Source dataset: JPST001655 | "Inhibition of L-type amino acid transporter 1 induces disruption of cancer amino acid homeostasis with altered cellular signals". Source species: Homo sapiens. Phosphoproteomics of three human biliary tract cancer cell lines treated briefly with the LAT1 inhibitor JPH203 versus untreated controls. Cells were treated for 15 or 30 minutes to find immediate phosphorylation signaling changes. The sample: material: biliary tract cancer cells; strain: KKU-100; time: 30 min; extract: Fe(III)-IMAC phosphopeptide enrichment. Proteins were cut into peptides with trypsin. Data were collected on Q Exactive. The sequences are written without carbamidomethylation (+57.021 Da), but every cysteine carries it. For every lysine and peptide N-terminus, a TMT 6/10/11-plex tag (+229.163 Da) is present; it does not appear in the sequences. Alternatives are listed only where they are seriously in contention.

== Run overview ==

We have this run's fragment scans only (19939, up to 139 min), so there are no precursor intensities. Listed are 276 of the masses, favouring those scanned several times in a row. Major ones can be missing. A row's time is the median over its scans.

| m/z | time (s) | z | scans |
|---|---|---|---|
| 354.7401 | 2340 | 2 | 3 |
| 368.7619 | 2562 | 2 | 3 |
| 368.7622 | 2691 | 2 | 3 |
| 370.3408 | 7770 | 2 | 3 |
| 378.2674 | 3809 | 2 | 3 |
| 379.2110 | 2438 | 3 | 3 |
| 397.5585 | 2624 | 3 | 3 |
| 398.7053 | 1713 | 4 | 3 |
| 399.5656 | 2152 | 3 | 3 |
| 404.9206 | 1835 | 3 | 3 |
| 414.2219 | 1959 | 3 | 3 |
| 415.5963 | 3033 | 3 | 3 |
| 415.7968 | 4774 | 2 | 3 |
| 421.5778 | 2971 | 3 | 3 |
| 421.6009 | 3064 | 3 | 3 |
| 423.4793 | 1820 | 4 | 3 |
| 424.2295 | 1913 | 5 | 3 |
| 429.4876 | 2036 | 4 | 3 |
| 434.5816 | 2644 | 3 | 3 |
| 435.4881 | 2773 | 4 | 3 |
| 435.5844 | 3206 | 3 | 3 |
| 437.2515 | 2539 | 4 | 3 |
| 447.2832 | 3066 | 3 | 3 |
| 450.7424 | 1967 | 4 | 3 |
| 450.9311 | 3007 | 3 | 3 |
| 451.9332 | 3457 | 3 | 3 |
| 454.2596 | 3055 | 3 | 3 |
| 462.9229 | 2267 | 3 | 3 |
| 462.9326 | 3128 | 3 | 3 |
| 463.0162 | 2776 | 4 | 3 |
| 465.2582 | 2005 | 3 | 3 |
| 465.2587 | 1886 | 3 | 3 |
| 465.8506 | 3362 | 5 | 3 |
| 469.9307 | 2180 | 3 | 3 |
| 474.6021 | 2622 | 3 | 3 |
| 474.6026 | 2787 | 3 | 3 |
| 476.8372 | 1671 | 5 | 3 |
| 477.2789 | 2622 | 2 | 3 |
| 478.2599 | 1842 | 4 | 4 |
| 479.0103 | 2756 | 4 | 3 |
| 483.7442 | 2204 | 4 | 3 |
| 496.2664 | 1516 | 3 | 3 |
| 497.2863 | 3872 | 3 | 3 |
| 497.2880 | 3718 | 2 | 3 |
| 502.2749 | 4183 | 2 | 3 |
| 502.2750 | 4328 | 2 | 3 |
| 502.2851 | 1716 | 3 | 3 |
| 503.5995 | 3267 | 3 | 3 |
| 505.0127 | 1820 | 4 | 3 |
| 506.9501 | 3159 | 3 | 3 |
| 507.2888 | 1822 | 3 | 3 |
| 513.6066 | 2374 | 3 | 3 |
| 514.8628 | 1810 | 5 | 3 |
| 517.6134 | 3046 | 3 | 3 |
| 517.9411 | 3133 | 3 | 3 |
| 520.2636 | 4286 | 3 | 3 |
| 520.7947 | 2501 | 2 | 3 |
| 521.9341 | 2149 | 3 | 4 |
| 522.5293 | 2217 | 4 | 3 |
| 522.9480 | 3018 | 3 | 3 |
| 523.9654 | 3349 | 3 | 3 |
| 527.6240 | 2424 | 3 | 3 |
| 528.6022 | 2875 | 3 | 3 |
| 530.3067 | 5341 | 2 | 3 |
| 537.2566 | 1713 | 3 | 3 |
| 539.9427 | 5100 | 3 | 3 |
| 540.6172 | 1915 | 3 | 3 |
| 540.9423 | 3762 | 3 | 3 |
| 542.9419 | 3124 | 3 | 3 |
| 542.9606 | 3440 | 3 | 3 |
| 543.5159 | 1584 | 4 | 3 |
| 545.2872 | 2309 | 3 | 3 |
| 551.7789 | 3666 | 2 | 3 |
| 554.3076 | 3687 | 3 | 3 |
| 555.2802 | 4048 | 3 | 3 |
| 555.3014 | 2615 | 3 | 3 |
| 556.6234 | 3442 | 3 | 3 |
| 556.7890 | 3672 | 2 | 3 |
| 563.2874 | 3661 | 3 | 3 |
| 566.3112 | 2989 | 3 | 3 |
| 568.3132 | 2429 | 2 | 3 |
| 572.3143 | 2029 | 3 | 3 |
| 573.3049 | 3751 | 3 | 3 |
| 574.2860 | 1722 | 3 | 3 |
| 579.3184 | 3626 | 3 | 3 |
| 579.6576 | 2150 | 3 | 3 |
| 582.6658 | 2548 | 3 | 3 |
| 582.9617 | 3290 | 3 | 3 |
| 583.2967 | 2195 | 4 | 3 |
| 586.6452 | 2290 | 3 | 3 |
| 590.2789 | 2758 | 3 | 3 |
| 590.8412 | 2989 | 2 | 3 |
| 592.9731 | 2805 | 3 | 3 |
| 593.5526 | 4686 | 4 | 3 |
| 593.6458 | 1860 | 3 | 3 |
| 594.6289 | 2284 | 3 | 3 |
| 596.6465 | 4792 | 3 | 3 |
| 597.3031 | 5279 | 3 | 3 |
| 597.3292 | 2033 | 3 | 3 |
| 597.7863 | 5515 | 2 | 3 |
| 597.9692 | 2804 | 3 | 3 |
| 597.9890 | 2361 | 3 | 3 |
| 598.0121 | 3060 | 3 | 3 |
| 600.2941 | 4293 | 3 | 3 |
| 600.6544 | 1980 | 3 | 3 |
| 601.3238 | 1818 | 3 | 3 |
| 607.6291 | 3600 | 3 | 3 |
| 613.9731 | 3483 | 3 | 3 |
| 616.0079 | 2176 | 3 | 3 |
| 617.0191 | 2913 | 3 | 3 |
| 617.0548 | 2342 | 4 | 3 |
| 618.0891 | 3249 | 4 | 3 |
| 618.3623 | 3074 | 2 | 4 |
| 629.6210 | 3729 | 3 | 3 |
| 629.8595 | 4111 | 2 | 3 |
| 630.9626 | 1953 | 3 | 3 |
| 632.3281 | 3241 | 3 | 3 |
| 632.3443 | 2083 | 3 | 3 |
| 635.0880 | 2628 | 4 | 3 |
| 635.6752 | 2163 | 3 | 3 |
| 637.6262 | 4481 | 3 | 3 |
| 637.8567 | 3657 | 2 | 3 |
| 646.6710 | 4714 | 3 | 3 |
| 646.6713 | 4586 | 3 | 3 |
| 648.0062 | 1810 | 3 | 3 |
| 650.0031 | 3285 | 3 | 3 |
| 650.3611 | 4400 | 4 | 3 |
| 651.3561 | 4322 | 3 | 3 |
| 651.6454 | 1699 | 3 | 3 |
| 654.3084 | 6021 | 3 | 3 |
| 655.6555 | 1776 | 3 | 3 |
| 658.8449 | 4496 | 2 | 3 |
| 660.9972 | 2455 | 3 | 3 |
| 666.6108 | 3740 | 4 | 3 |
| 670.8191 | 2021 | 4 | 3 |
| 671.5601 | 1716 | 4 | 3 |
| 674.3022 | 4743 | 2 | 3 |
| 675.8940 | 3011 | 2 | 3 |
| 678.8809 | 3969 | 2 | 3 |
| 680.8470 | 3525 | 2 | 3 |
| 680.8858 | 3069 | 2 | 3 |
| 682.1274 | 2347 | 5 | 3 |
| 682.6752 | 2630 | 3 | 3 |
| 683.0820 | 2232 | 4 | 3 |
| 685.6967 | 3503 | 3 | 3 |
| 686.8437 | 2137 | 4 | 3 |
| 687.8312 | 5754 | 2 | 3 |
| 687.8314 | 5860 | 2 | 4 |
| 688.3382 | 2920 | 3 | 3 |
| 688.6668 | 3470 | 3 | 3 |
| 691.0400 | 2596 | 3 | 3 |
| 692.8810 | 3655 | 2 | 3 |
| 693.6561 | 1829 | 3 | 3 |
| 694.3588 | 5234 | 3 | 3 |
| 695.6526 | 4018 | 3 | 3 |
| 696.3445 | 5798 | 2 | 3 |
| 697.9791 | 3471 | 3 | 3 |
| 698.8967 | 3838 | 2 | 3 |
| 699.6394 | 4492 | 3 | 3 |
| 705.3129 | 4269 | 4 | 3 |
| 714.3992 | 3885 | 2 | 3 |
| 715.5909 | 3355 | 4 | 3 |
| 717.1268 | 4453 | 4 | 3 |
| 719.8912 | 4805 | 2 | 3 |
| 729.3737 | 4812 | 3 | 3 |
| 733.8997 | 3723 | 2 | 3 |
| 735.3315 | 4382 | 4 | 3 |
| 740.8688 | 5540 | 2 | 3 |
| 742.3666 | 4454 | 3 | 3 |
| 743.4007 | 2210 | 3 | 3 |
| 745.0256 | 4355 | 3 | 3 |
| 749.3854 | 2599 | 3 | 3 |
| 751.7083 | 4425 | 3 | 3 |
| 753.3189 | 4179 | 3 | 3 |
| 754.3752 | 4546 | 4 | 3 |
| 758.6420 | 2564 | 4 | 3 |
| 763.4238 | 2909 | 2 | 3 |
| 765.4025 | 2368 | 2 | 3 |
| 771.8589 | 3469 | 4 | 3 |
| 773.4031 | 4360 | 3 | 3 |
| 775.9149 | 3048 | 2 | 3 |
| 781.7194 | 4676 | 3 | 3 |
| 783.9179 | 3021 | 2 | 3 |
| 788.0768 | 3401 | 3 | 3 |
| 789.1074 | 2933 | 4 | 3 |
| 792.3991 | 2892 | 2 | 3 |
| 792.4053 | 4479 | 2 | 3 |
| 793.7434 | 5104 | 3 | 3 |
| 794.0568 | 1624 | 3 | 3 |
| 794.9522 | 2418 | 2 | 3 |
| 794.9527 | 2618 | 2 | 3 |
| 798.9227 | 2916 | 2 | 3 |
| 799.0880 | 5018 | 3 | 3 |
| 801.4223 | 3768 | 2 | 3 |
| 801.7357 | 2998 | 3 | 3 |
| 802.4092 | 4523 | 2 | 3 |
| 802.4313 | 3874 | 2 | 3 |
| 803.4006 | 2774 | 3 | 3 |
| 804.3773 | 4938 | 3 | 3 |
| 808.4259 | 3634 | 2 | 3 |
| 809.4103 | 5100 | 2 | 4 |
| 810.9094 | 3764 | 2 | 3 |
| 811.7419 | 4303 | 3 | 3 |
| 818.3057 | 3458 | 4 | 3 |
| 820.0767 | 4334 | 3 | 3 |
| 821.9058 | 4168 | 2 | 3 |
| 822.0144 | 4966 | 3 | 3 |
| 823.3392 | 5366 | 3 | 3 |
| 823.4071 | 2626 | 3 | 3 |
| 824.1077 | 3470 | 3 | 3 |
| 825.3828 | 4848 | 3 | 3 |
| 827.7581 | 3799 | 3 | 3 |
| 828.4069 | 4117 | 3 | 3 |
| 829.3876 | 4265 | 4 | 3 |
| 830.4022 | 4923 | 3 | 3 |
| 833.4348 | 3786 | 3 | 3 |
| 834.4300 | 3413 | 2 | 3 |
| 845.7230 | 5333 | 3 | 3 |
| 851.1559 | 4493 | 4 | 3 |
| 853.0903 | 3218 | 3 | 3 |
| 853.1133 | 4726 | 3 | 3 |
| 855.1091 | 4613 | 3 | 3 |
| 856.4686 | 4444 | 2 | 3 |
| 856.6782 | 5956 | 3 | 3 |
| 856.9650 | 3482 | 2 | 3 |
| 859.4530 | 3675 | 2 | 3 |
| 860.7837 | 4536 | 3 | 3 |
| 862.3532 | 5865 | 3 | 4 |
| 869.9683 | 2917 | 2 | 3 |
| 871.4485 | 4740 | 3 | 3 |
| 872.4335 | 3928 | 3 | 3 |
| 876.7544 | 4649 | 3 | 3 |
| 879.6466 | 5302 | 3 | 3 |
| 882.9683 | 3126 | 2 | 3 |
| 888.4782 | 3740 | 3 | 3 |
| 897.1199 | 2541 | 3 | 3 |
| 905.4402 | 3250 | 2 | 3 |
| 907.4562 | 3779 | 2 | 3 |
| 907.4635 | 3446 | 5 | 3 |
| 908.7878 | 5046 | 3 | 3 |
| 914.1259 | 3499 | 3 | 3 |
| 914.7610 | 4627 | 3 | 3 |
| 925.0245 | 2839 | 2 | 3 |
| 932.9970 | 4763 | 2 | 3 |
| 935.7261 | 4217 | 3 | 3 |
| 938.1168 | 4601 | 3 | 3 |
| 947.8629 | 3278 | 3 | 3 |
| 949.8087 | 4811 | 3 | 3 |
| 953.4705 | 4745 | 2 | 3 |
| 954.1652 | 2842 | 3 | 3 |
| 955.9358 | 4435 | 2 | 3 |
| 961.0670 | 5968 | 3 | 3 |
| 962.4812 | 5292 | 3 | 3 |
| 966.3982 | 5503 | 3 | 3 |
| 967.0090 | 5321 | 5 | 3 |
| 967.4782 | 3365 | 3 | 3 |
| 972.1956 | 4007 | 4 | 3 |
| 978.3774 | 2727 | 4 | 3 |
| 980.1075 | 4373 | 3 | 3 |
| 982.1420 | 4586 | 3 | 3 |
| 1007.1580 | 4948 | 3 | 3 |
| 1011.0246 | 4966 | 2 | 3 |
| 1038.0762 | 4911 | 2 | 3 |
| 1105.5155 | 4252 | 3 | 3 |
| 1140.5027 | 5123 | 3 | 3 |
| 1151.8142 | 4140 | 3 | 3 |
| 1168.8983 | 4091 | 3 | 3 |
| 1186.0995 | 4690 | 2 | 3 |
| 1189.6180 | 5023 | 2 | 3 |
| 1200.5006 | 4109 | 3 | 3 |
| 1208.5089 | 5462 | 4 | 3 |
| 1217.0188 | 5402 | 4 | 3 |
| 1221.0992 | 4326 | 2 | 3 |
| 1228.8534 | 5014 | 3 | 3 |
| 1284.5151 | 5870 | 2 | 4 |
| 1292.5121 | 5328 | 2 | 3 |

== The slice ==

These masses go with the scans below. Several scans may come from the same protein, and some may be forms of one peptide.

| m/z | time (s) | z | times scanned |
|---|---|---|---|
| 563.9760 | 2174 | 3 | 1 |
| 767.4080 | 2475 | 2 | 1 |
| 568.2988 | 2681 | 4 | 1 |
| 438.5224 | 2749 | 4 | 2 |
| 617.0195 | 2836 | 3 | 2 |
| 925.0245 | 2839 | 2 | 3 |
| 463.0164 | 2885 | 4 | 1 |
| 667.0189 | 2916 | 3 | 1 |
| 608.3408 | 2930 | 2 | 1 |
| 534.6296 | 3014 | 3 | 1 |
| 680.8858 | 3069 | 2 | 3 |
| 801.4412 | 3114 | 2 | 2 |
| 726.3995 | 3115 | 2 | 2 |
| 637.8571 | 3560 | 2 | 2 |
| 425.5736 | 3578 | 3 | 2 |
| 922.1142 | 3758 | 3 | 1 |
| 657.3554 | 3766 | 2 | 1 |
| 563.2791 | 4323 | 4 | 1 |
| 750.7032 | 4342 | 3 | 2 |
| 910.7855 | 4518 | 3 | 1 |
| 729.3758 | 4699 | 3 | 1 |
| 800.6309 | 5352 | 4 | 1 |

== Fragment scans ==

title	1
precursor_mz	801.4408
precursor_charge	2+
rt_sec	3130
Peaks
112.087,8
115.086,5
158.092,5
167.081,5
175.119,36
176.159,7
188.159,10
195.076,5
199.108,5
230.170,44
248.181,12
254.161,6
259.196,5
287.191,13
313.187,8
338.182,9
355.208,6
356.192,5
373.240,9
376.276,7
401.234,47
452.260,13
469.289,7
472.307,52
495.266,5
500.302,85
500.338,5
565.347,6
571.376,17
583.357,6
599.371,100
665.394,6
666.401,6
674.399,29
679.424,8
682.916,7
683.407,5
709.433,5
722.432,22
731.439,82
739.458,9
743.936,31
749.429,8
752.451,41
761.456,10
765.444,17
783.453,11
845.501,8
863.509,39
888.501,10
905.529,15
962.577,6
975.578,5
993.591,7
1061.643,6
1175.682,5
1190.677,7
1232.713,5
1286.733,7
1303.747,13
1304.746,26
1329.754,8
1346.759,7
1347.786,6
Fragment ions: 175.119 [y1 +R], 739.458 [y6], 287.191 [b1 +G], 401.234 [b2 +N], 500.302 [b3 +V], 599.371 [b4 +V], 158.092 [y1-NH3], 722.432 [y6-NH3], 905.529 [y8-H3PO4], 765.444 [b6-H3PO4], 975.578 [b8-H3PO4], 665.394 [b11-H3PO4 2+], 259.196 [a1], 373.240 [a2], 472.307 [a3], 571.376 [a4], 752.451 [precursor-H3PO4 2+], 199.108 [int. PT], 313.187 [int. NVV], 355.208 [int. PTR], 565.347 [int. PLPTR], 112.087 [immonium R-NH3], 230.170 [tag ion]
Best candidate: GNVVPS[+79.9663]PLPTRR [0.60] or GNVVPSPLPT[+79.9663]RR [0.35]
The peaks do not settle the modification site.
From: Calcium-regulated heat-stable protein 1 (CARHSP1, Q9Y2V2)

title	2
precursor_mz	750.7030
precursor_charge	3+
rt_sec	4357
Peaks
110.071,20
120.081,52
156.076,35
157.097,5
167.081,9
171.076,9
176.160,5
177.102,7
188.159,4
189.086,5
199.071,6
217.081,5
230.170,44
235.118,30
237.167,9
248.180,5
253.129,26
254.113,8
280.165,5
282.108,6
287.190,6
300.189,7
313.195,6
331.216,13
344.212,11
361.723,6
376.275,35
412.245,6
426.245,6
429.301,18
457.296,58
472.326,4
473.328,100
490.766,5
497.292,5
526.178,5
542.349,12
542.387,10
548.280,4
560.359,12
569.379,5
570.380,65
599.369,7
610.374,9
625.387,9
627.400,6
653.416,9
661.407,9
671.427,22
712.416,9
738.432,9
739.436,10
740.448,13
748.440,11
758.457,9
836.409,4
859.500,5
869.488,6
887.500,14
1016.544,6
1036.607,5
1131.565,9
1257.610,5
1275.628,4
Fragment ions: 376.275 [y1 +K], 473.328 [y2 +P], 237.167 [y2 2+], 560.359 [y3 +S], 661.407 [y4 +T], 748.440 [y5 +S], 287.190 [b1 +G], 344.212 [b2 +G], 457.296 [b3 +L], 570.380 [b4 +L], 671.427 [b5 +T], 758.457 [b6 +S], 887.500 [b7 +E], 1016.544 [b8 +E], 1131.565 [b9 +D], 542.349 [y3-H2O], 653.416 [b5-H2O], 740.448 [b6-H2O], 869.488 [b7-H2O], 1257.610 [b11-H3PO4], 429.301 [a3], 542.387 [a4], 171.076 [int. TS-H2O], 189.086 [int. TS], 199.071 [int. SE-H2O], 217.081 [int. SE], 120.081 [immonium F], 230.170 [tag ion]
Best candidate: GGLLTSEEDS[+79.9663]GFSTSPK [0.80] or GGLLTSEEDSGFS[+79.9663]TSPK [0.20]
The peaks do not settle the modification site.
From: Zinc finger protein 148 (ZNF148, Q9UQR1)

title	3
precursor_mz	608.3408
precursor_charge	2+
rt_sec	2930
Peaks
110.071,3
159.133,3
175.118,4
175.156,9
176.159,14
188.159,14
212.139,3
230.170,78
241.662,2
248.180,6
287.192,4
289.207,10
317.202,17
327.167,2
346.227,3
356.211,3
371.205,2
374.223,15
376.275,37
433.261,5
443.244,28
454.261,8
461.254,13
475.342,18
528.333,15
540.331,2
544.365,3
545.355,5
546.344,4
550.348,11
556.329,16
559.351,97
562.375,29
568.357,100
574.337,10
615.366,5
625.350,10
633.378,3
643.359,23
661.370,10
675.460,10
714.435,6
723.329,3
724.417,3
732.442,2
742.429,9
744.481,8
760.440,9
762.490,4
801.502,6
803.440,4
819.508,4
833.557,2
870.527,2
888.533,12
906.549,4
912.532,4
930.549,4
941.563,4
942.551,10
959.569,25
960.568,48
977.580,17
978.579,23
Fragment ions: 376.275 [y1 +K], 475.342 [y2 +V], 562.375 [y3 +S], 675.460 [y4 +I], 317.202 [b1 +S], 374.223 [b2 +G], 544.365 [y3-H2O], 744.481 [y5-H3PO4], 801.502 [y6-H3PO4], 356.211 [b2-H2O], 443.244 [b3-H3PO4], 556.329 [b4-H3PO4], 643.359 [b5-H3PO4], 723.329 [b5-H2O], 742.429 [b6-H3PO4], 289.207 [a1], 346.227 [a2], 559.351 [precursor-H3PO4 2+], 230.170 [tag ion]
Best candidate: SGS[+79.9663]ISVK [0.95]
From: Arginine/serine-rich protein PNISR (PNISR, Q8TF01)

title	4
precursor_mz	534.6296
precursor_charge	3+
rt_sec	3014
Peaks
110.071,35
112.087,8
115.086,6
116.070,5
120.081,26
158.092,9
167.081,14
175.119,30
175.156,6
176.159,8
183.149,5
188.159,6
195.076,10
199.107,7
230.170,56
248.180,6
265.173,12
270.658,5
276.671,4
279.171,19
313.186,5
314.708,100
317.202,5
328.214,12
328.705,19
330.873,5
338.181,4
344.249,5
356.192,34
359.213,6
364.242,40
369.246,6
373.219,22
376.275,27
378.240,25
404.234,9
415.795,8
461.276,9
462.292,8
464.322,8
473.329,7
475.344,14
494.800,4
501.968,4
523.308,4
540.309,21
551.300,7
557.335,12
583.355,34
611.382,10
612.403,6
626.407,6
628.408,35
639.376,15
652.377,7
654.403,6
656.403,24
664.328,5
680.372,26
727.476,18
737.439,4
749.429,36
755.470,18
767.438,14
Fragment ions: 175.119 [y1 +R], 373.219 [y3 +PT], 583.355 [y5 +PL], 557.335 [b3 +RGN], 279.171 [b3 2+], 656.403 [b4 +V], 328.705 [b4 2+], 755.470 [b5 +V], 378.240 [b5 2+], 158.092 [y1-NH3], 356.192 [y3-NH3], 652.377 [y6-H3PO4], 749.429 [y7-H3PO4], 540.309 [b3-NH3], 270.658 [b3-NH3 2+], 639.376 [b4-NH3], 461.276 [b7-H3PO4 2+], 628.408 [a4], 727.476 [a5], 501.968 [precursor-H3PO4 3+], 313.186 [int. NVV], 112.087 [immonium R-NH3], 230.170 [tag ion]
Best candidate: RGNVVPS[+79.9663]PLPTR [0.99]
From: Calcium-regulated heat-stable protein 1 (CARHSP1, Q9Y2V2)

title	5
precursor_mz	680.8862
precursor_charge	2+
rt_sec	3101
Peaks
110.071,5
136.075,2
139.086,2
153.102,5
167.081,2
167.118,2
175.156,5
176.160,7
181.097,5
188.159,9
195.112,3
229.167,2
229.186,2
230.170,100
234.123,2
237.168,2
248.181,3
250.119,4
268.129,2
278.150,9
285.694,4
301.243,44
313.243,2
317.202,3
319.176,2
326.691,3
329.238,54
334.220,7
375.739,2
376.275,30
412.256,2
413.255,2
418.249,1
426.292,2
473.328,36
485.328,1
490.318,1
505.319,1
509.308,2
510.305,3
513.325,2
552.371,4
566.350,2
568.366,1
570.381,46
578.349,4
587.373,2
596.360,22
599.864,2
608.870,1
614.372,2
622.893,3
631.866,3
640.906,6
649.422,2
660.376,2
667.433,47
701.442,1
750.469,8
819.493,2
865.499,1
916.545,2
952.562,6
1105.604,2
Fragment ions: 376.275 [y1 +K], 473.328 [y2 +P], 570.381 [y3 +P], 667.433 [y4 +P], 334.220 [y4 2+], 329.238 [b1 +V], 426.292 [b2 +P], 513.325 [b3 +S], 552.371 [y3-H2O], 649.422 [y4-H2O], 750.469 [y5-H3PO4], 375.739 [y5-H3PO4 2+], 596.360 [b4-H3PO4], 301.243 [a1], 485.328 [a3], 167.118 [int. PP-CO], 195.112 [int. PP], 230.170 [tag ion]
Best candidate: VPST[+79.9663]PPPK [0.99]
From: Splicing factor, arginine/serine-rich 19 (SCAF1, Q9H7N4)

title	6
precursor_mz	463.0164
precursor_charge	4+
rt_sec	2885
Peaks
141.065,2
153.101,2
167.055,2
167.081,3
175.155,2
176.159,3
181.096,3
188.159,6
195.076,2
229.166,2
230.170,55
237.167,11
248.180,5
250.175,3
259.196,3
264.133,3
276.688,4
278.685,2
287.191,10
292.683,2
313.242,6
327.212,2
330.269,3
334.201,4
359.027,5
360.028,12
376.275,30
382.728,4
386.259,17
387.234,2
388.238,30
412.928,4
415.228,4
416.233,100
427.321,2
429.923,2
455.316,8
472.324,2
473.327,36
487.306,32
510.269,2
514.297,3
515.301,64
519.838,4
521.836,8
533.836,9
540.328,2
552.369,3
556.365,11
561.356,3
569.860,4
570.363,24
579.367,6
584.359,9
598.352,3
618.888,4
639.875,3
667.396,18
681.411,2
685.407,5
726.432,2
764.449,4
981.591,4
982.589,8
Fragment ions: 376.275 [y1 +K], 473.327 [y2 +P], 237.167 [y2 2+], 287.191 [b1 +G], 416.233 [b2 +E], 515.301 [b3 +V], 533.836 [b6 2+ +PPK], 598.352 [b7 2+ +E], 455.316 [y2-H2O], 556.365 [y3-H3PO4], 278.685 [y3-H3PO4 2+], 685.407 [y4-H3PO4], 521.836 [y5-H3PO4 2+], 570.363 [y6-H3PO4 2+], 618.888 [y7-H3PO4 2+], 639.875 [b8-H3PO4 2+], 259.196 [a1], 388.238 [a2], 487.306 [a3], 552.369 [int. PPK], 584.359 [int. PKE], 681.411 [int. PPKE], 230.170 [tag ion]
Best candidate: GEVPPKET[+79.9663]PK [0.99]
From: MARCKS-related protein (MARCKSL1, P49006)

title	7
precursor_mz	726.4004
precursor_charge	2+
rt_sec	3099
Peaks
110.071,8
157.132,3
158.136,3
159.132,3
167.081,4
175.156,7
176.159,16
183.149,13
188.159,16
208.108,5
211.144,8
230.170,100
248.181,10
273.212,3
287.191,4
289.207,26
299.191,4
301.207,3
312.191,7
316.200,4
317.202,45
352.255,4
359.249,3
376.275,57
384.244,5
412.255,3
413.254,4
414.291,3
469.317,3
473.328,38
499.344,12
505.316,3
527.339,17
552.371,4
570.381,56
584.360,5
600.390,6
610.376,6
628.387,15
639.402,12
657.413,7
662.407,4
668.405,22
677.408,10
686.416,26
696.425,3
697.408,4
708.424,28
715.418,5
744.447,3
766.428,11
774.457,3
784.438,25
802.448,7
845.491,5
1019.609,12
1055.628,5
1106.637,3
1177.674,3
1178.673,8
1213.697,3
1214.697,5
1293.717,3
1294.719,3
Fragment ions: 376.275 [y1 +K], 473.328 [y2 +P], 570.381 [y3 +P], 317.202 [b1 +S], 527.339 [b3 +PI], 628.387 [b4 +T], 715.418 [b5 +S], 359.249 [y1-NH3], 552.371 [y3-H2O], 639.402 [y4-H3PO4], 610.376 [b4-H2O], 697.408 [b5-H2O], 784.438 [b6-H3PO4], 289.207 [a1], 499.344 [a3], 600.390 [a4], 677.408 [precursor-H3PO4 2+], 183.149 [int. PI-CO], 211.144 [int. PI], 312.191 [int. PIT], 230.170 [tag ion]
Best candidate: SPITSS[+79.9663]PPK [0.90] or SPITS[+79.9663]SPPK [0.05]
The peaks do not settle the modification site.
From: Protein lin-52 homolog (LIN52, Q52LA3)

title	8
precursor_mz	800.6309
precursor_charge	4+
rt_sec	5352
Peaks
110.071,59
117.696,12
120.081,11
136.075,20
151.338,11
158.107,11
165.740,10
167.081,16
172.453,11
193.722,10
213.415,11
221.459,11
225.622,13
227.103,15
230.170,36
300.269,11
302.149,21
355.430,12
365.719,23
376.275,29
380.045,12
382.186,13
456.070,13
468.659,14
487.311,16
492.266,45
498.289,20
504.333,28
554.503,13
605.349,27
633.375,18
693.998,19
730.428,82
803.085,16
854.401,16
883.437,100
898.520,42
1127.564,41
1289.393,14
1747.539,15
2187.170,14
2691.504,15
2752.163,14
Fragment ions: 376.275 [y1 +K], 504.333 [y2 +Q], 633.375 [y3 +E], 730.428 [y4 +P], 365.719 [y4 2+], 898.520 [y6 +PA], 498.289 [y7 2+ +P], 492.266 [b2 +FD], 605.349 [b3 +I], 883.437 [b5 +YD], 1127.564 [b7 +PF], 487.311 [y2-NH3], 227.103 [int. PE], 382.186 [int. PFH], 110.071 [immonium H], 120.081 [immonium F], 136.075 [immonium Y], 230.170 [tag ion]
Best candidate: FDIYDPFHPTDEAYS[+79.9663]PPPAPEQK [0.65] or FDIYDPFHPT[+79.9663]DEAYSPPPAPEQK [0.10] or FDIYDPFHPTDEAY[+79.9663]SPPPAPEQK [0.10]
The peaks do not settle the modification site.
From: Splicing factor, arginine/serine-rich 19 (SCAF1, Q9H7N4)

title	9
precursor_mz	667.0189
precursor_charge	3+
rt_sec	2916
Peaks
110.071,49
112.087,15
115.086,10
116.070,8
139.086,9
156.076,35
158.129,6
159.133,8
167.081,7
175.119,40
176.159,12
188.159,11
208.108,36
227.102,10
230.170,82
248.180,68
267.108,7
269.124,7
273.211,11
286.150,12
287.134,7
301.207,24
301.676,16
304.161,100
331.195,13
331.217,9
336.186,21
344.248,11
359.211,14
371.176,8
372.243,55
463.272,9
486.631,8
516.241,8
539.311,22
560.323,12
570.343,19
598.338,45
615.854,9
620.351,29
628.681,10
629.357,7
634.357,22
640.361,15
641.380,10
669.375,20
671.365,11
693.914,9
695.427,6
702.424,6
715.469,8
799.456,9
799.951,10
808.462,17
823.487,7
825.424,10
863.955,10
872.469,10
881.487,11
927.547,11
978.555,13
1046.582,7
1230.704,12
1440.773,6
Fragment ions: 175.119 [y1 +R], 304.161 [y2 +E], 516.241 [y4 +PD], 1230.704 [y8], 615.854 [y8 2+], 359.211 [b1 +E], 301.676 [b3 2+ +SR], 286.150 [y2-H2O], 287.134 [y2-NH3], 671.365 [b4-H3PO4], 336.186 [b4-H3PO4 2+], 799.456 [b10-H3PO4 2+], 331.217 [a1], 634.357 [precursor-H3PO4 3+], 570.343 [int. KPD], 715.469 [int. PFLK], 927.547 [int. PFLKPD], 112.087 [immonium R-NH3], 230.170 [tag ion], 799.951 [b10-H3PO4 2+ 13C]
Best candidate: ESRS[+79.9663]PFLKPDER [0.98]
From: Splicing factor, arginine/serine-rich 19 (SCAF1, Q9H7N4)

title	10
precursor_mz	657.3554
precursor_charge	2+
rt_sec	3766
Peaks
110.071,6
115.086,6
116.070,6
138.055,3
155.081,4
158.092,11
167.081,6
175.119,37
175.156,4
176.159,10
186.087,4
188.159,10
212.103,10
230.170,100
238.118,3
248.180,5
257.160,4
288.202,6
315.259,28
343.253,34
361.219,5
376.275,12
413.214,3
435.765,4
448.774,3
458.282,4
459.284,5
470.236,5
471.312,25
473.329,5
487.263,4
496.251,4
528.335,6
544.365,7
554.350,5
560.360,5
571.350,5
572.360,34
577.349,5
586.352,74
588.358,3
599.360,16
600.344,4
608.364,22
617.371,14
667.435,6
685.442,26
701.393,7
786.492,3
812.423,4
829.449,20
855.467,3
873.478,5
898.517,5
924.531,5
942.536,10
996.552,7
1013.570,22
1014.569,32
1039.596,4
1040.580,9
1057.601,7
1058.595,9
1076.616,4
Fragment ions: 175.119 [y1 +R], 361.219 [y3 +SV], 343.253 [b1 +I], 471.312 [b2 +Q], 572.360 [b3 +T], 685.442 [b4 +L], 786.492 [b5 +T], 158.092 [y1-NH3], 257.160 [y2-NH3], 873.478 [y8-H3PO4], 554.350 [b3-H2O], 667.435 [b4-H2O], 942.536 [b7-H3PO4], 315.259 [a1], 544.365 [a3], 608.364 [precursor-H3PO4 2+], 230.170 [tag ion]
Best candidate: IQTLTS[+79.9663]SVR [0.95]
From: NADPH--cytochrome P450 reductase (POR, P16435)

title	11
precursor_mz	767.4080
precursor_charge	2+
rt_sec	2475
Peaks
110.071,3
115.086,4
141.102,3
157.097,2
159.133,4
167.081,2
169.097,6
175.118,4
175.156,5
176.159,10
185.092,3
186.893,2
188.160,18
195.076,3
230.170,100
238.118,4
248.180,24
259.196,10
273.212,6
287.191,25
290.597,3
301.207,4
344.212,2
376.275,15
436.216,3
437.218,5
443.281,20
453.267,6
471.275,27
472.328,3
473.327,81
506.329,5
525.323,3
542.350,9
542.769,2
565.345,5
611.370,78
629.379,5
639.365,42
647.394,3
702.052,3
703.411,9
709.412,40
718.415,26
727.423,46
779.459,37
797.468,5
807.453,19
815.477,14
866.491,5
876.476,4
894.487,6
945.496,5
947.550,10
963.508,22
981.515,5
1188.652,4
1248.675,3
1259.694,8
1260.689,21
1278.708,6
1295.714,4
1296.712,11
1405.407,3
Fragment ions: 376.275 [y1 +K], 473.327 [y2 +P], 287.191 [b1 +G], 471.275 [b3 +PS], 639.365 [b5 +PA], 807.453 [b7 +PA], 894.487 [b8 +S], 542.350 [y3-H3PO4], 629.379 [y4-H3PO4], 797.468 [y6-H3PO4], 453.267 [b3-H2O], 876.476 [b8-H2O], 963.508 [b9-H3PO4], 259.196 [a1], 443.281 [a3], 611.370 [a5], 779.459 [a7], 866.491 [a8], 718.415 [precursor-H3PO4 2+], 230.170 [tag ion]
Best candidate: GPSPAPASS[+79.9663]PK [0.99]
From: Splicing factor, arginine/serine-rich 19 (SCAF1, Q9H7N4)

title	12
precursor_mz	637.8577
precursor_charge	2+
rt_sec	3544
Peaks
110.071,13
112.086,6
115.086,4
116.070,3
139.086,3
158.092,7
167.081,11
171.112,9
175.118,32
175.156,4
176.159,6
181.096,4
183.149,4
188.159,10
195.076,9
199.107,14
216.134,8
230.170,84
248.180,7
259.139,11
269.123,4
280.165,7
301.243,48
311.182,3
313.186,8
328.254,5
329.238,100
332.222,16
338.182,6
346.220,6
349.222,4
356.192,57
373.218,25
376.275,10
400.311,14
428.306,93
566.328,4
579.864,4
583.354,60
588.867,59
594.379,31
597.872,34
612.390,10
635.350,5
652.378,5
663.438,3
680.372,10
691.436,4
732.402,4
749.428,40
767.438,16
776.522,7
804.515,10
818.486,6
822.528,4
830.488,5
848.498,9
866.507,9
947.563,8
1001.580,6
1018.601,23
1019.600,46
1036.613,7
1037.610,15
Against scan 4, this peptide measures about 327.17 Da lighter. Shared peaks include scan 4's y1, y3 and y5. Moved by the same mass: scan 4's b4 to 329.238 (b1 here), b5 to 428.306 (b2 here).
Fragment ions: 175.118 [y1 +R], 373.218 [y3 +PT], 583.354 [y5 +PL], 329.238 [b1 +V], 428.306 [b2 +V], 158.092 [y1-NH3], 259.139 [y2-NH3], 356.192 [y3-NH3], 566.328 [y5-NH3], 652.378 [y6-H3PO4], 749.428 [y7-H3PO4], 848.498 [y8-H3PO4], 594.379 [b4-H3PO4], 691.436 [b5-H3PO4], 804.515 [b6-H3PO4], 301.243 [a1], 400.311 [a2], 588.867 [precursor-H3PO4 2+], 171.112 [int. PT-CO], 181.096 [int. PT-H2O], 199.107 [int. PT], 112.086 [immonium R-NH3], 230.170 [tag ion]
Best candidate: VVPS[+79.9663]PLPTR [0.99]
From: Calcium-regulated heat-stable protein 1 (CARHSP1, Q9Y2V2)

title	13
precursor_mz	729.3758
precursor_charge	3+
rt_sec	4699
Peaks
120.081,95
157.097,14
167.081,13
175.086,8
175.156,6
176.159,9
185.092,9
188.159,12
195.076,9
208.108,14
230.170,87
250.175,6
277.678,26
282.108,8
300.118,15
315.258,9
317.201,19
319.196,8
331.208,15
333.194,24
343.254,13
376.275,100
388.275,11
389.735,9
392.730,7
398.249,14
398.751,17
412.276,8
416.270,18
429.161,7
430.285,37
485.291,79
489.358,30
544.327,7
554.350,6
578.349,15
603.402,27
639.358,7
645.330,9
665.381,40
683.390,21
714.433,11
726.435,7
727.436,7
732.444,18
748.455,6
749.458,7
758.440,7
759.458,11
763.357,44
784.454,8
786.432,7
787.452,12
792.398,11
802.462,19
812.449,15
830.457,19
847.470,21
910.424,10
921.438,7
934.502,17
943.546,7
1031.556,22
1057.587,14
Fragment ions: 376.275 [y1 +K], 489.358 [y2 +L], 603.402 [y3 +N], 732.444 [y4 +E], 847.470 [y5 +D], 934.502 [y6 +S], 1031.556 [y7 +P], 317.201 [b1 +S], 416.270 [b2 +V], 714.433 [y4-H2O], 485.291 [b3-H3PO4], 683.390 [b5-H3PO4], 763.357 [b5-H2O], 830.457 [b6-H3PO4], 910.424 [b6-H2O], 943.546 [b7-H3PO4], 1057.587 [b8-H3PO4], 388.275 [a2], 157.097 [int. PS-CO], 167.081 [int. PS-H2O], 185.092 [int. PS], 282.108 [int. PSD-H2O], 300.118 [int. PSD], 429.161 [int. PSDE], 120.081 [immonium F], 230.170 [tag ion]
Best candidate: SVS[+79.9663]PTFLNPSDENLK [0.99]
From: A-kinase anchor protein 11 (AKAP11, Q9UKA4)

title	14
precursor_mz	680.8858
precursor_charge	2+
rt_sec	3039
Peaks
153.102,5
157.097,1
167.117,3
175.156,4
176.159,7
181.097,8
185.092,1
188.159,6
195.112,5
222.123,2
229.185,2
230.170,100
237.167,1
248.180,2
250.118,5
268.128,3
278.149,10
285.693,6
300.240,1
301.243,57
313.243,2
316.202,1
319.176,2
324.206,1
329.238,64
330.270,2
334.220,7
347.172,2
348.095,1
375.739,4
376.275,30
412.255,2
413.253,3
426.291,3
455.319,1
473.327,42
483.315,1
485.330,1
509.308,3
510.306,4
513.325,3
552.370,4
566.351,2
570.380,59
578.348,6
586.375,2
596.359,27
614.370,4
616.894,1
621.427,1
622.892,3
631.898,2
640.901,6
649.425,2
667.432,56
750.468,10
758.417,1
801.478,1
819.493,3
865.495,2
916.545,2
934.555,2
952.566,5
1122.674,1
Same precursor as scan 5. The peaks in common include that scan's b1, b2, b3, y1, y2, y3, y4 and y4 2+.
Fragment ions: 376.275 [y1 +K], 473.327 [y2 +P], 570.380 [y3 +P], 667.432 [y4 +P], 334.220 [y4 2+], 329.238 [b1 +V], 426.291 [b2 +P], 513.325 [b3 +S], 455.319 [y2-H2O], 552.370 [y3-H2O], 649.425 [y4-H2O], 750.468 [y5-H3PO4], 375.739 [y5-H3PO4 2+], 934.555 [y7-H3PO4], 596.359 [b4-H3PO4], 301.243 [a1], 485.330 [a3], 631.898 [precursor-H3PO4 2+], 157.097 [int. PS-CO], 167.117 [int. PP-CO], 185.092 [int. PS], 195.112 [int. PP], 230.170 [tag ion]
Best candidate: VPST[+79.9663]PPPK [0.99]
From: Splicing factor, arginine/serine-rich 19 (SCAF1, Q9H7N4)

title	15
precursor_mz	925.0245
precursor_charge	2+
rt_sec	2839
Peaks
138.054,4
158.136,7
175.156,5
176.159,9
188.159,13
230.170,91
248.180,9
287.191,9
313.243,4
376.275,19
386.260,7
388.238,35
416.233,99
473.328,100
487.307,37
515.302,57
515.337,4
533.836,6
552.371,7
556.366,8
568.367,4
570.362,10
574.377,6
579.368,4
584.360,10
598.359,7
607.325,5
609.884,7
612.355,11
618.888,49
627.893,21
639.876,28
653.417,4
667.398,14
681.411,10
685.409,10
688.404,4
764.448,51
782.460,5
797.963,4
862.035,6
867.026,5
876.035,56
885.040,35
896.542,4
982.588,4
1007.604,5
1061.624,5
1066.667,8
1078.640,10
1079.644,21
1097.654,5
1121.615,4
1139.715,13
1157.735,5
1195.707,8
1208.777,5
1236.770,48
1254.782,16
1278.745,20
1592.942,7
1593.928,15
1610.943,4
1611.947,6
Same neutral mass as scan 6, at another charge. Recurring here: that scan's b1, b2, b3, b6 2+, b7 2+, y1 and y2.
Fragment ions: 376.275 [y1 +K], 473.328 [y2 +P], 287.191 [b1 +G], 416.233 [b2 +E], 515.302 [b3 +V], 612.355 [b4 +P], 1066.667 [b6 +PK], 533.836 [b6 2+], 1195.707 [b7 +E], 598.359 [b7 2+], 556.366 [y3-H3PO4], 685.409 [y4-H3PO4], 1139.715 [y6-H3PO4], 570.362 [y6-H3PO4 2+], 1236.770 [y7-H3PO4], 618.888 [y7-H3PO4 2+], 1278.745 [b8-H3PO4], 639.876 [b8-H3PO4 2+], 688.404 [b9-H3PO4 2+], 388.238 [a2], 487.307 [a3], 584.360 [a4], 876.035 [precursor-H3PO4 2+], 552.371 [int. PPK], 681.411 [int. PPKE], 230.170 [tag ion]
Best candidate: GEVPPKET[+79.9663]PK [0.99]
From: MARCKS-related protein (MARCKSL1, P49006)

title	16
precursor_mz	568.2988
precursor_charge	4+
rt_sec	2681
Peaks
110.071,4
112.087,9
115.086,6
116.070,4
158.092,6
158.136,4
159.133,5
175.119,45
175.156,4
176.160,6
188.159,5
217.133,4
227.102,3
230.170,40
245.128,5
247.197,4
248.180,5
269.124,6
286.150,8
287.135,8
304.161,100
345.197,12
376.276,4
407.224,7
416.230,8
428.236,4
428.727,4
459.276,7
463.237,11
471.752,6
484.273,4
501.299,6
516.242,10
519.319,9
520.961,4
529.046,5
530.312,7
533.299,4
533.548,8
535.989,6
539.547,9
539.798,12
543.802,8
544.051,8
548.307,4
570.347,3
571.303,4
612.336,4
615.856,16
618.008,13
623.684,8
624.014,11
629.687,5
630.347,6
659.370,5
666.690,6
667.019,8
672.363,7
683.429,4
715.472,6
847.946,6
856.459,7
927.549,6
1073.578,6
Compared with scan 9, the neutral mass is about 271.13 Da heavier. The peaks in common include that scan's y1, y2, y4 and y8 2+. Shifted by that mass: that scan's b1 to 630.347 (b3 here).
Fragment ions: 175.119 [y1 +R], 304.161 [y2 +E], 516.242 [y4 +PD], 615.856 [y8 2+], 659.370 [y9 2+ +S], 345.197 [b1 +D], 501.299 [b2 +R], 630.347 [b3 +E], 618.008 [b11 3+], 158.092 [y1-NH3], 286.150 [y2-H2O], 287.135 [y2-NH3], 484.273 [b2-NH3], 612.336 [b3-H2O], 428.236 [b5-H3PO4 2+], 471.752 [b6-H3PO4 2+], 543.802 [precursor-H3PO4 4+], 217.133 [int. PF-CO], 245.128 [int. PF], 570.347 [int. KPD], 683.429 [int. LKPD], 715.472 [int. PFLK], 927.549 [int. PFLKPD], 112.087 [immonium R-NH3], 230.170 [tag ion], 544.051 [precursor-H3PO4 4+ 13C]
Best candidate: DRES[+79.9663]RSPFLKPDER [0.65] or DRESRS[+79.9663]PFLKPDER [0.30]
The peaks do not settle the modification site.
From: Splicing factor, arginine/serine-rich 19 (SCAF1, Q9H7N4)

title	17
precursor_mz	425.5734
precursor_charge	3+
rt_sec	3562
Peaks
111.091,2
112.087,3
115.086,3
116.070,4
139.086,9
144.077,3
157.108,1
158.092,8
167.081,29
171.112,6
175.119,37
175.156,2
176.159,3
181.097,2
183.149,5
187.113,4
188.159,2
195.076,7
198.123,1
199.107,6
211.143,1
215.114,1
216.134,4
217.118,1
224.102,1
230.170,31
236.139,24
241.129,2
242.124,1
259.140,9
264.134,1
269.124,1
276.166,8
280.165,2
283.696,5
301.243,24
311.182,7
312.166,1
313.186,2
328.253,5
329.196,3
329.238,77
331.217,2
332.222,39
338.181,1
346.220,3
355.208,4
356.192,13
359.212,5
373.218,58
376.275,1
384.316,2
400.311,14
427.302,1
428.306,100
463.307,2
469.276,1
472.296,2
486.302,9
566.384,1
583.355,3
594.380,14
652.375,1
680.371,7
The same neutral mass as scan 12, in a different charge state and at about the same time. Shared peaks include scan 12's b1, b2, y1, y3 and y5.
Fragment ions: 175.119 [y1 +R], 276.166 [y2 +T], 373.218 [y3 +P], 187.113 [y3 2+], 486.302 [y4 +L], 583.355 [y5 +P], 329.238 [b1 +V], 428.306 [b2 +V], 157.108 [y1-H2O], 158.092 [y1-NH3], 259.140 [y2-NH3], 355.208 [y3-H2O], 356.192 [y3-NH3], 469.276 [y4-NH3], 652.375 [y6-H3PO4], 594.380 [b4-H3PO4], 301.243 [a1], 400.311 [a2], 171.112 [int. PT-CO], 181.097 [int. PT-H2O], 183.149 [int. PL-CO], 199.107 [int. PT], 211.143 [int. PL], 112.087 [immonium R-NH3], 230.170 [tag ion]
Best candidate: VVPS[+79.9663]PLPTR [0.99]
From: Calcium-regulated heat-stable protein 1 (CARHSP1, Q9Y2V2)

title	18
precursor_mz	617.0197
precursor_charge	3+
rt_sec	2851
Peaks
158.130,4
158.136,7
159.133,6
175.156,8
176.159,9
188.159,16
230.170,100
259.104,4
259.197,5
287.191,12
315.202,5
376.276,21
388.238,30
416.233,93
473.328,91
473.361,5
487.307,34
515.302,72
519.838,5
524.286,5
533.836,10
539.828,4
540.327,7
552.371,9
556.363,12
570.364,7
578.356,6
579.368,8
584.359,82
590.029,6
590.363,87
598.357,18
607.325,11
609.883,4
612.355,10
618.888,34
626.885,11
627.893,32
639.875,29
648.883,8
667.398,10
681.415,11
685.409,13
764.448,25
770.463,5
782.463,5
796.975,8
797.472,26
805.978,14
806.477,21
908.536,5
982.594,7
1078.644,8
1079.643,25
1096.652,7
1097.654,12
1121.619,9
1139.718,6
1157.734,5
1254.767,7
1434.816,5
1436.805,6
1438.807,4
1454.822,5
The same neutral mass as scan 6, in a different charge state. Shared peaks include scan 6's b1, b2, b3, b6 2+, b7 2+, y1 and y2.
Fragment ions: 376.276 [y1 +K], 473.328 [y2 +P], 287.191 [b1 +G], 416.233 [b2 +E], 515.302 [b3 +V], 612.355 [b4 +P], 533.836 [b6 2+ +PK], 598.357 [b7 2+ +E], 556.363 [y3-H3PO4], 685.409 [y4-H3PO4], 1139.718 [y6-H3PO4], 570.364 [y6-H3PO4 2+], 618.888 [y7-H3PO4 2+], 639.875 [b8-H3PO4 2+], 259.197 [a1], 388.238 [a2], 487.307 [a3], 584.359 [precursor-H3PO4 3+], 552.371 [int. PPK], 681.415 [int. PPKE], 230.170 [tag ion]
Best candidate: GEVPPKET[+79.9663]PK [0.99]
From: MARCKS-related protein (MARCKSL1, P49006)

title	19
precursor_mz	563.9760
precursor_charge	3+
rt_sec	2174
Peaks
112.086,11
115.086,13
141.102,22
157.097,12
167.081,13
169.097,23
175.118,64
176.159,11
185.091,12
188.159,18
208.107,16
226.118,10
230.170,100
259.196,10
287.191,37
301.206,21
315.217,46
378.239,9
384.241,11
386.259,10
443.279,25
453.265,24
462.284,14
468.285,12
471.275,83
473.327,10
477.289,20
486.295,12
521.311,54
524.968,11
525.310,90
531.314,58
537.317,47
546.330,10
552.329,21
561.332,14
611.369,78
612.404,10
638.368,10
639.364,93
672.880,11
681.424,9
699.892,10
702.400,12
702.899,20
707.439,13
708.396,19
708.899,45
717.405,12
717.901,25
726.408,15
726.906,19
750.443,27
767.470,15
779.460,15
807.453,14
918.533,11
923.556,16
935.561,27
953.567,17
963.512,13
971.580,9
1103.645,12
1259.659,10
Compared with scan 11, the neutral mass is about 156.10 Da heavier. The peaks in common include that scan's b1, b3, b5 and b7.
Fragment ions: 175.118 [y1 +R], 315.217 [y3 2+ +PK], 287.191 [b1 +G], 384.241 [b2 +P], 471.275 [b3 +S], 639.364 [b5 +PA], 807.453 [b7 +PA], 612.404 [y3-NH3], 953.567 [y7-H3PO4], 477.289 [y7-H3PO4 2+], 561.332 [y9-H3PO4 2+], 453.265 [b3-H2O], 963.512 [b9-H3PO4], 259.196 [a1], 443.279 [a3], 611.369 [a5], 779.460 [a7], 531.314 [precursor-H3PO4 3+], 112.086 [immonium R-NH3], 230.170 [tag ion]
Best candidate: GPSPAPASS[+79.9663]PKR [0.80] or GPSPAPAS[+79.9663]SPKR [0.15]
The peaks do not settle the modification site.
From: Splicing factor, arginine/serine-rich 19 (SCAF1, Q9H7N4)

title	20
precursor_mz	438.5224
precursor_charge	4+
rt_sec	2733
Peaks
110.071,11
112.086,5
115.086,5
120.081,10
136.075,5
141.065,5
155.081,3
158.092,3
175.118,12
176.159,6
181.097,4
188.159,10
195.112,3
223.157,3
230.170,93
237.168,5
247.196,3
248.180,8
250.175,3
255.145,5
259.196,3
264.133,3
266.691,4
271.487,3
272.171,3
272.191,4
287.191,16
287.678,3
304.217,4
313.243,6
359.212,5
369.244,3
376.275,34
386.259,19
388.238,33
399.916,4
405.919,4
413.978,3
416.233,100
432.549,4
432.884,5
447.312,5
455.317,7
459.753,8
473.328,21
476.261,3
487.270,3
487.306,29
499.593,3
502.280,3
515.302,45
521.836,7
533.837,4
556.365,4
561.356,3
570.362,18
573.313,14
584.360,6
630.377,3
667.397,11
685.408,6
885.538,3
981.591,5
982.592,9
Relative to scan 15, this peptide measures about 97.97 Da lighter. The peaks in common include that scan's b1, b2, b3, b6 2+, y1 and y2.
Fragment ions: 376.275 [y1 +K], 473.328 [y2 +P], 237.168 [y2 2+], 556.365 [y3 +T[-18.0106]], 685.408 [y4 +E], 521.836 [y5 2+ +K], 570.362 [y6 2+ +P], 287.191 [b1 +G], 416.233 [b2 +E], 515.302 [b3 +V], 533.837 [b6 2+ +PPK], 455.317 [y2-H2O], 667.397 [y4-H2O], 561.356 [y6-H2O 2+], 259.196 [a1], 388.238 [a2], 487.306 [a3], 584.360 [precursor 3+], 181.097 [int. T[-18.0106]P], 195.112 [int. PP], 230.170 [tag ion]
Best candidate: GEVPPKET[-18.0106]PK [0.90]
From: MARCKS-related protein (MARCKSL1, P49006)

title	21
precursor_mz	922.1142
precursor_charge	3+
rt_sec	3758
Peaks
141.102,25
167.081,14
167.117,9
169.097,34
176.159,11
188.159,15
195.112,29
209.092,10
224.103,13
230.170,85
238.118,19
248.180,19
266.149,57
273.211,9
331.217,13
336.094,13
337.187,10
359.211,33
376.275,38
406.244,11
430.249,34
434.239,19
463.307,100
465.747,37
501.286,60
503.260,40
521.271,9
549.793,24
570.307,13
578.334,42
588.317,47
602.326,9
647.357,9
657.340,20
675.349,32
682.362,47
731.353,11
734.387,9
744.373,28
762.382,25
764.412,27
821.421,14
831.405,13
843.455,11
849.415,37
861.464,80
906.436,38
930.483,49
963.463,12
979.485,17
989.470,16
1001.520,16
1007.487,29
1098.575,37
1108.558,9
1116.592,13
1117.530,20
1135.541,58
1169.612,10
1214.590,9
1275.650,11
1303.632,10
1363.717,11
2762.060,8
Fragment ions: 376.275 [y1 +K], 463.307 [y2 +S], 578.334 [y3 +D], 764.412 [y4 +W], 861.464 [y5 +P], 731.353 [y11 2+], 359.211 [b1 +E], 430.249 [b2 +A], 501.286 [b3 +A], 588.317 [b4 +S], 675.349 [b5 +S], 762.382 [b6 +S], 849.415 [b7 +S], 906.436 [b8 +G], 1007.487 [b9 +T], 1135.541 [b10 +Q], 1303.632 [b12 +PA], 843.455 [y5-H2O], 930.483 [y6-H3PO4], 465.747 [y6-H3PO4 2+], 1001.520 [y7-H3PO4], 1098.575 [y8-H3PO4], 549.793 [y8-H3PO4 2+], 1169.612 [y9-H3PO4], 1363.717 [y11-H3PO4], 682.362 [y11-H3PO4 2+], 570.307 [b4-H2O], 657.340 [b5-H2O], 744.373 [b6-H2O], 831.405 [b7-H2O], 989.470 [b9-H2O], 1117.530 [b10-H2O], 1214.590 [b11-H2O], 331.217 [a1], 647.357 [a5], 734.387 [a6], 821.421 [a7], 979.485 [a9], 141.102 [int. PA-CO], 167.117 [int. PP-CO], 169.097 [int. PA], 195.112 [int. PP], 266.149 [int. PAP], 336.094 [int. PAS[+79.9663]], 337.187 [int. APPA], 434.239 [int. PAPPA], 230.170 [tag ion]
Best candidate: EAASSSSGTQPAPPAPAS[+79.9663]PWDSK [0.99]
From: Splicing factor, arginine/serine-rich 19 (SCAF1, Q9H7N4)

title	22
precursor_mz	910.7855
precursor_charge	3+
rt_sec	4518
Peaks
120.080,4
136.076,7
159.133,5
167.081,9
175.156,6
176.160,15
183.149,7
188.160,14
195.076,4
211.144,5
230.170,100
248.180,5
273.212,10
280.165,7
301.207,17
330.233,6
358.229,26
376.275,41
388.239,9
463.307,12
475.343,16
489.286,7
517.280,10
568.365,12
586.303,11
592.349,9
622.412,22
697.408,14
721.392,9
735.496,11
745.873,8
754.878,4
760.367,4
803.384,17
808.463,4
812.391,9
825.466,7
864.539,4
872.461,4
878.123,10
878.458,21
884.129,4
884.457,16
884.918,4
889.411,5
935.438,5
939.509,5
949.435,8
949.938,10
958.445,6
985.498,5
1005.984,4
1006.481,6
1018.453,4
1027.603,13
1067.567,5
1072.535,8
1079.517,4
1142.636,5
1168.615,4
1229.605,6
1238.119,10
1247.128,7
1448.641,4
Fragment ions: 376.275 [y1 +K], 463.307 [y2 +S], 592.349 [y3 +E], 721.392 [y4 +E], 884.457 [y5 +Y], 985.498 [y6 +T], 1072.535 [y7 +S], 358.229 [b1 +Q], 568.365 [b3 +PL], 697.408 [b4 +E], 825.466 [b5 +Q], 939.509 [b6 +N], 1067.567 [b7 +Q], 1168.615 [b8 +T], 330.233 [a1], 136.076 [immonium Y], 230.170 [tag ion]
Best candidate: QPLEQNQTIS[+79.9663]PLSTYEESK [0.95]
From: Zinc finger protein 148 (ZNF148, Q9UQR1)
Further peaks fit a co-eluting peptide: ASES[+79.9663]SSEEKDDYEIFVK, 3+, precursor 910.78. Ions: 388.239 [b2], 475.343 [y2], 517.280 [b3], 622.412 [y3], 735.496 [y4], 864.539 [y5], 1027.603 [y6], 1142.636 [y7]

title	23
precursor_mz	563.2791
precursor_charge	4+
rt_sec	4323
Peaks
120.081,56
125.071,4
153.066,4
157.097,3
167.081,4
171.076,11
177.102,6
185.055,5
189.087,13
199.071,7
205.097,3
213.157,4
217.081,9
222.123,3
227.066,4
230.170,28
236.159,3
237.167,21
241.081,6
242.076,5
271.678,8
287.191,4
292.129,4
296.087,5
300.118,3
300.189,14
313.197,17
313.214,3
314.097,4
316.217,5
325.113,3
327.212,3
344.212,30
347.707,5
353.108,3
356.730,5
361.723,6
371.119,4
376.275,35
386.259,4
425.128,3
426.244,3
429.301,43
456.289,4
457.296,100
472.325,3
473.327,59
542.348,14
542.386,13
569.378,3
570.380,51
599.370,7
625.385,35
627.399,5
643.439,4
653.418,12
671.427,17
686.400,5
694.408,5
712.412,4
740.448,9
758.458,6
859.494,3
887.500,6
Fragment ions: 376.275 [y1 +K], 473.327 [y2 +P], 237.167 [y2 2+], 287.191 [b1 +G], 344.212 [b2 +G], 457.296 [b3 +L], 570.380 [b4 +L], 671.427 [b5 +T], 758.458 [b6 +S], 887.500 [b7 +E], 542.348 [y3-H3PO4], 271.678 [y3-H3PO4 2+], 653.418 [b5-H2O], 740.448 [b6-H2O], 316.217 [a2], 429.301 [a3], 542.386 [a4], 171.076 [int. TS-H2O], 177.102 [int. GF-CO], 189.087 [int. TS], 199.071 [int. SE-H2O], 205.097 [int. GF], 217.081 [int. SE], 292.129 [int. SGF], 120.081 [immonium F], 230.170 [tag ion]
Best candidate: GGLLTSEEDSGFSTS[+79.9663]PK [0.98]
From: Zinc finger protein 148 (ZNF148, Q9UQR1)

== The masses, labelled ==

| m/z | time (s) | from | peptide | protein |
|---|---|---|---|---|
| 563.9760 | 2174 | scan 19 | GPSPAPASS[+79.9663]PKR (site uncertain) | SCAF1 |
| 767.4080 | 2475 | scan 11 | GPSPAPASS[+79.9663]PK | SCAF1 |
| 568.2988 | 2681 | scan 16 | DRES[+79.9663]RSPFLKPDER (site uncertain) | SCAF1 |
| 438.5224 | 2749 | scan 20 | GEVPPKET[-18.0106]PK | MARCKSL1 |
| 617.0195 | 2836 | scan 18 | GEVPPKET[+79.9663]PK | MARCKSL1 |
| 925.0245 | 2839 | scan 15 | GEVPPKET[+79.9663]PK | MARCKSL1 |
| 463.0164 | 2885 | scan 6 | GEVPPKET[+79.9663]PK | MARCKSL1 |
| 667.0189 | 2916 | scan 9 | ESRS[+79.9663]PFLKPDER | SCAF1 |
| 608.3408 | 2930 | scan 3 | SGS[+79.9663]ISVK | PNISR |
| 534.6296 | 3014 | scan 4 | RGNVVPS[+79.9663]PLPTR | CARHSP1 |
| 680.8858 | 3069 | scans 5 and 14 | VPST[+79.9663]PPPK | SCAF1 |
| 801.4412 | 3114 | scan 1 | GNVVPS[+79.9663]PLPTRR (site uncertain) | CARHSP1 |
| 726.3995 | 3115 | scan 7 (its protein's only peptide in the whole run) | SPITSS[+79.9663]PPK (site uncertain) | LIN52 (rests on one peptide) |
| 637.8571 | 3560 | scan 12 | VVPS[+79.9663]PLPTR | CARHSP1 |
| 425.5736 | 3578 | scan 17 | VVPS[+79.9663]PLPTR | CARHSP1 |
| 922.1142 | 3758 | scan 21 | EAASSSSGTQPAPPAPAS[+79.9663]PWDSK | SCAF1 |
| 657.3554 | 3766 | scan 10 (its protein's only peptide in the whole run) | IQTLTS[+79.9663]SVR | POR (rests on one peptide) |
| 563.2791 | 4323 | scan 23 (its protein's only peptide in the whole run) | GGLLTSEEDSGFSTS[+79.9663]PK | ZNF148 (rests on one peptide) |
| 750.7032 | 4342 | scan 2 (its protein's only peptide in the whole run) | GGLLTSEEDS[+79.9663]GFSTSPK (site uncertain) | ZNF148 (rests on one peptide) |
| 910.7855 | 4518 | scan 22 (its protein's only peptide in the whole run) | QPLEQNQTIS[+79.9663]PLSTYEESK | ZNF148 (rests on one peptide) |
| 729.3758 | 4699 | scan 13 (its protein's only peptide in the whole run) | SVS[+79.9663]PTFLNPSDENLK | AKAP11 (rests on one peptide) |
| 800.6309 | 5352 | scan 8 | FDIYDPFHPTDEAYS[+79.9663]PPPAPEQK (site uncertain) | SCAF1 |

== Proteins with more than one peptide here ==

- Scans 1, 4, 12 and 17: 3 peptides of Calcium-regulated heat-stable protein 1 (CARHSP1, Q9Y2V2). These scans cover residues 35-47 of its 147 residues.
- Scans 2, 22 and 23: 2 peptides of Zinc finger protein 148 (ZNF148, Q9UQR1). These scans cover residues 292-308 and 403-421 of its 794 residues.
- Scans 5, 8, 9, 11, 14, 16, 19 and 21: 7 peptides of Splicing factor, arginine/serine-rich 19 (SCAF1, Q9H7N4). These scans cover residues 225-247, 531-553, 717-728, 869-882 and 973-980 of its 1312 residues.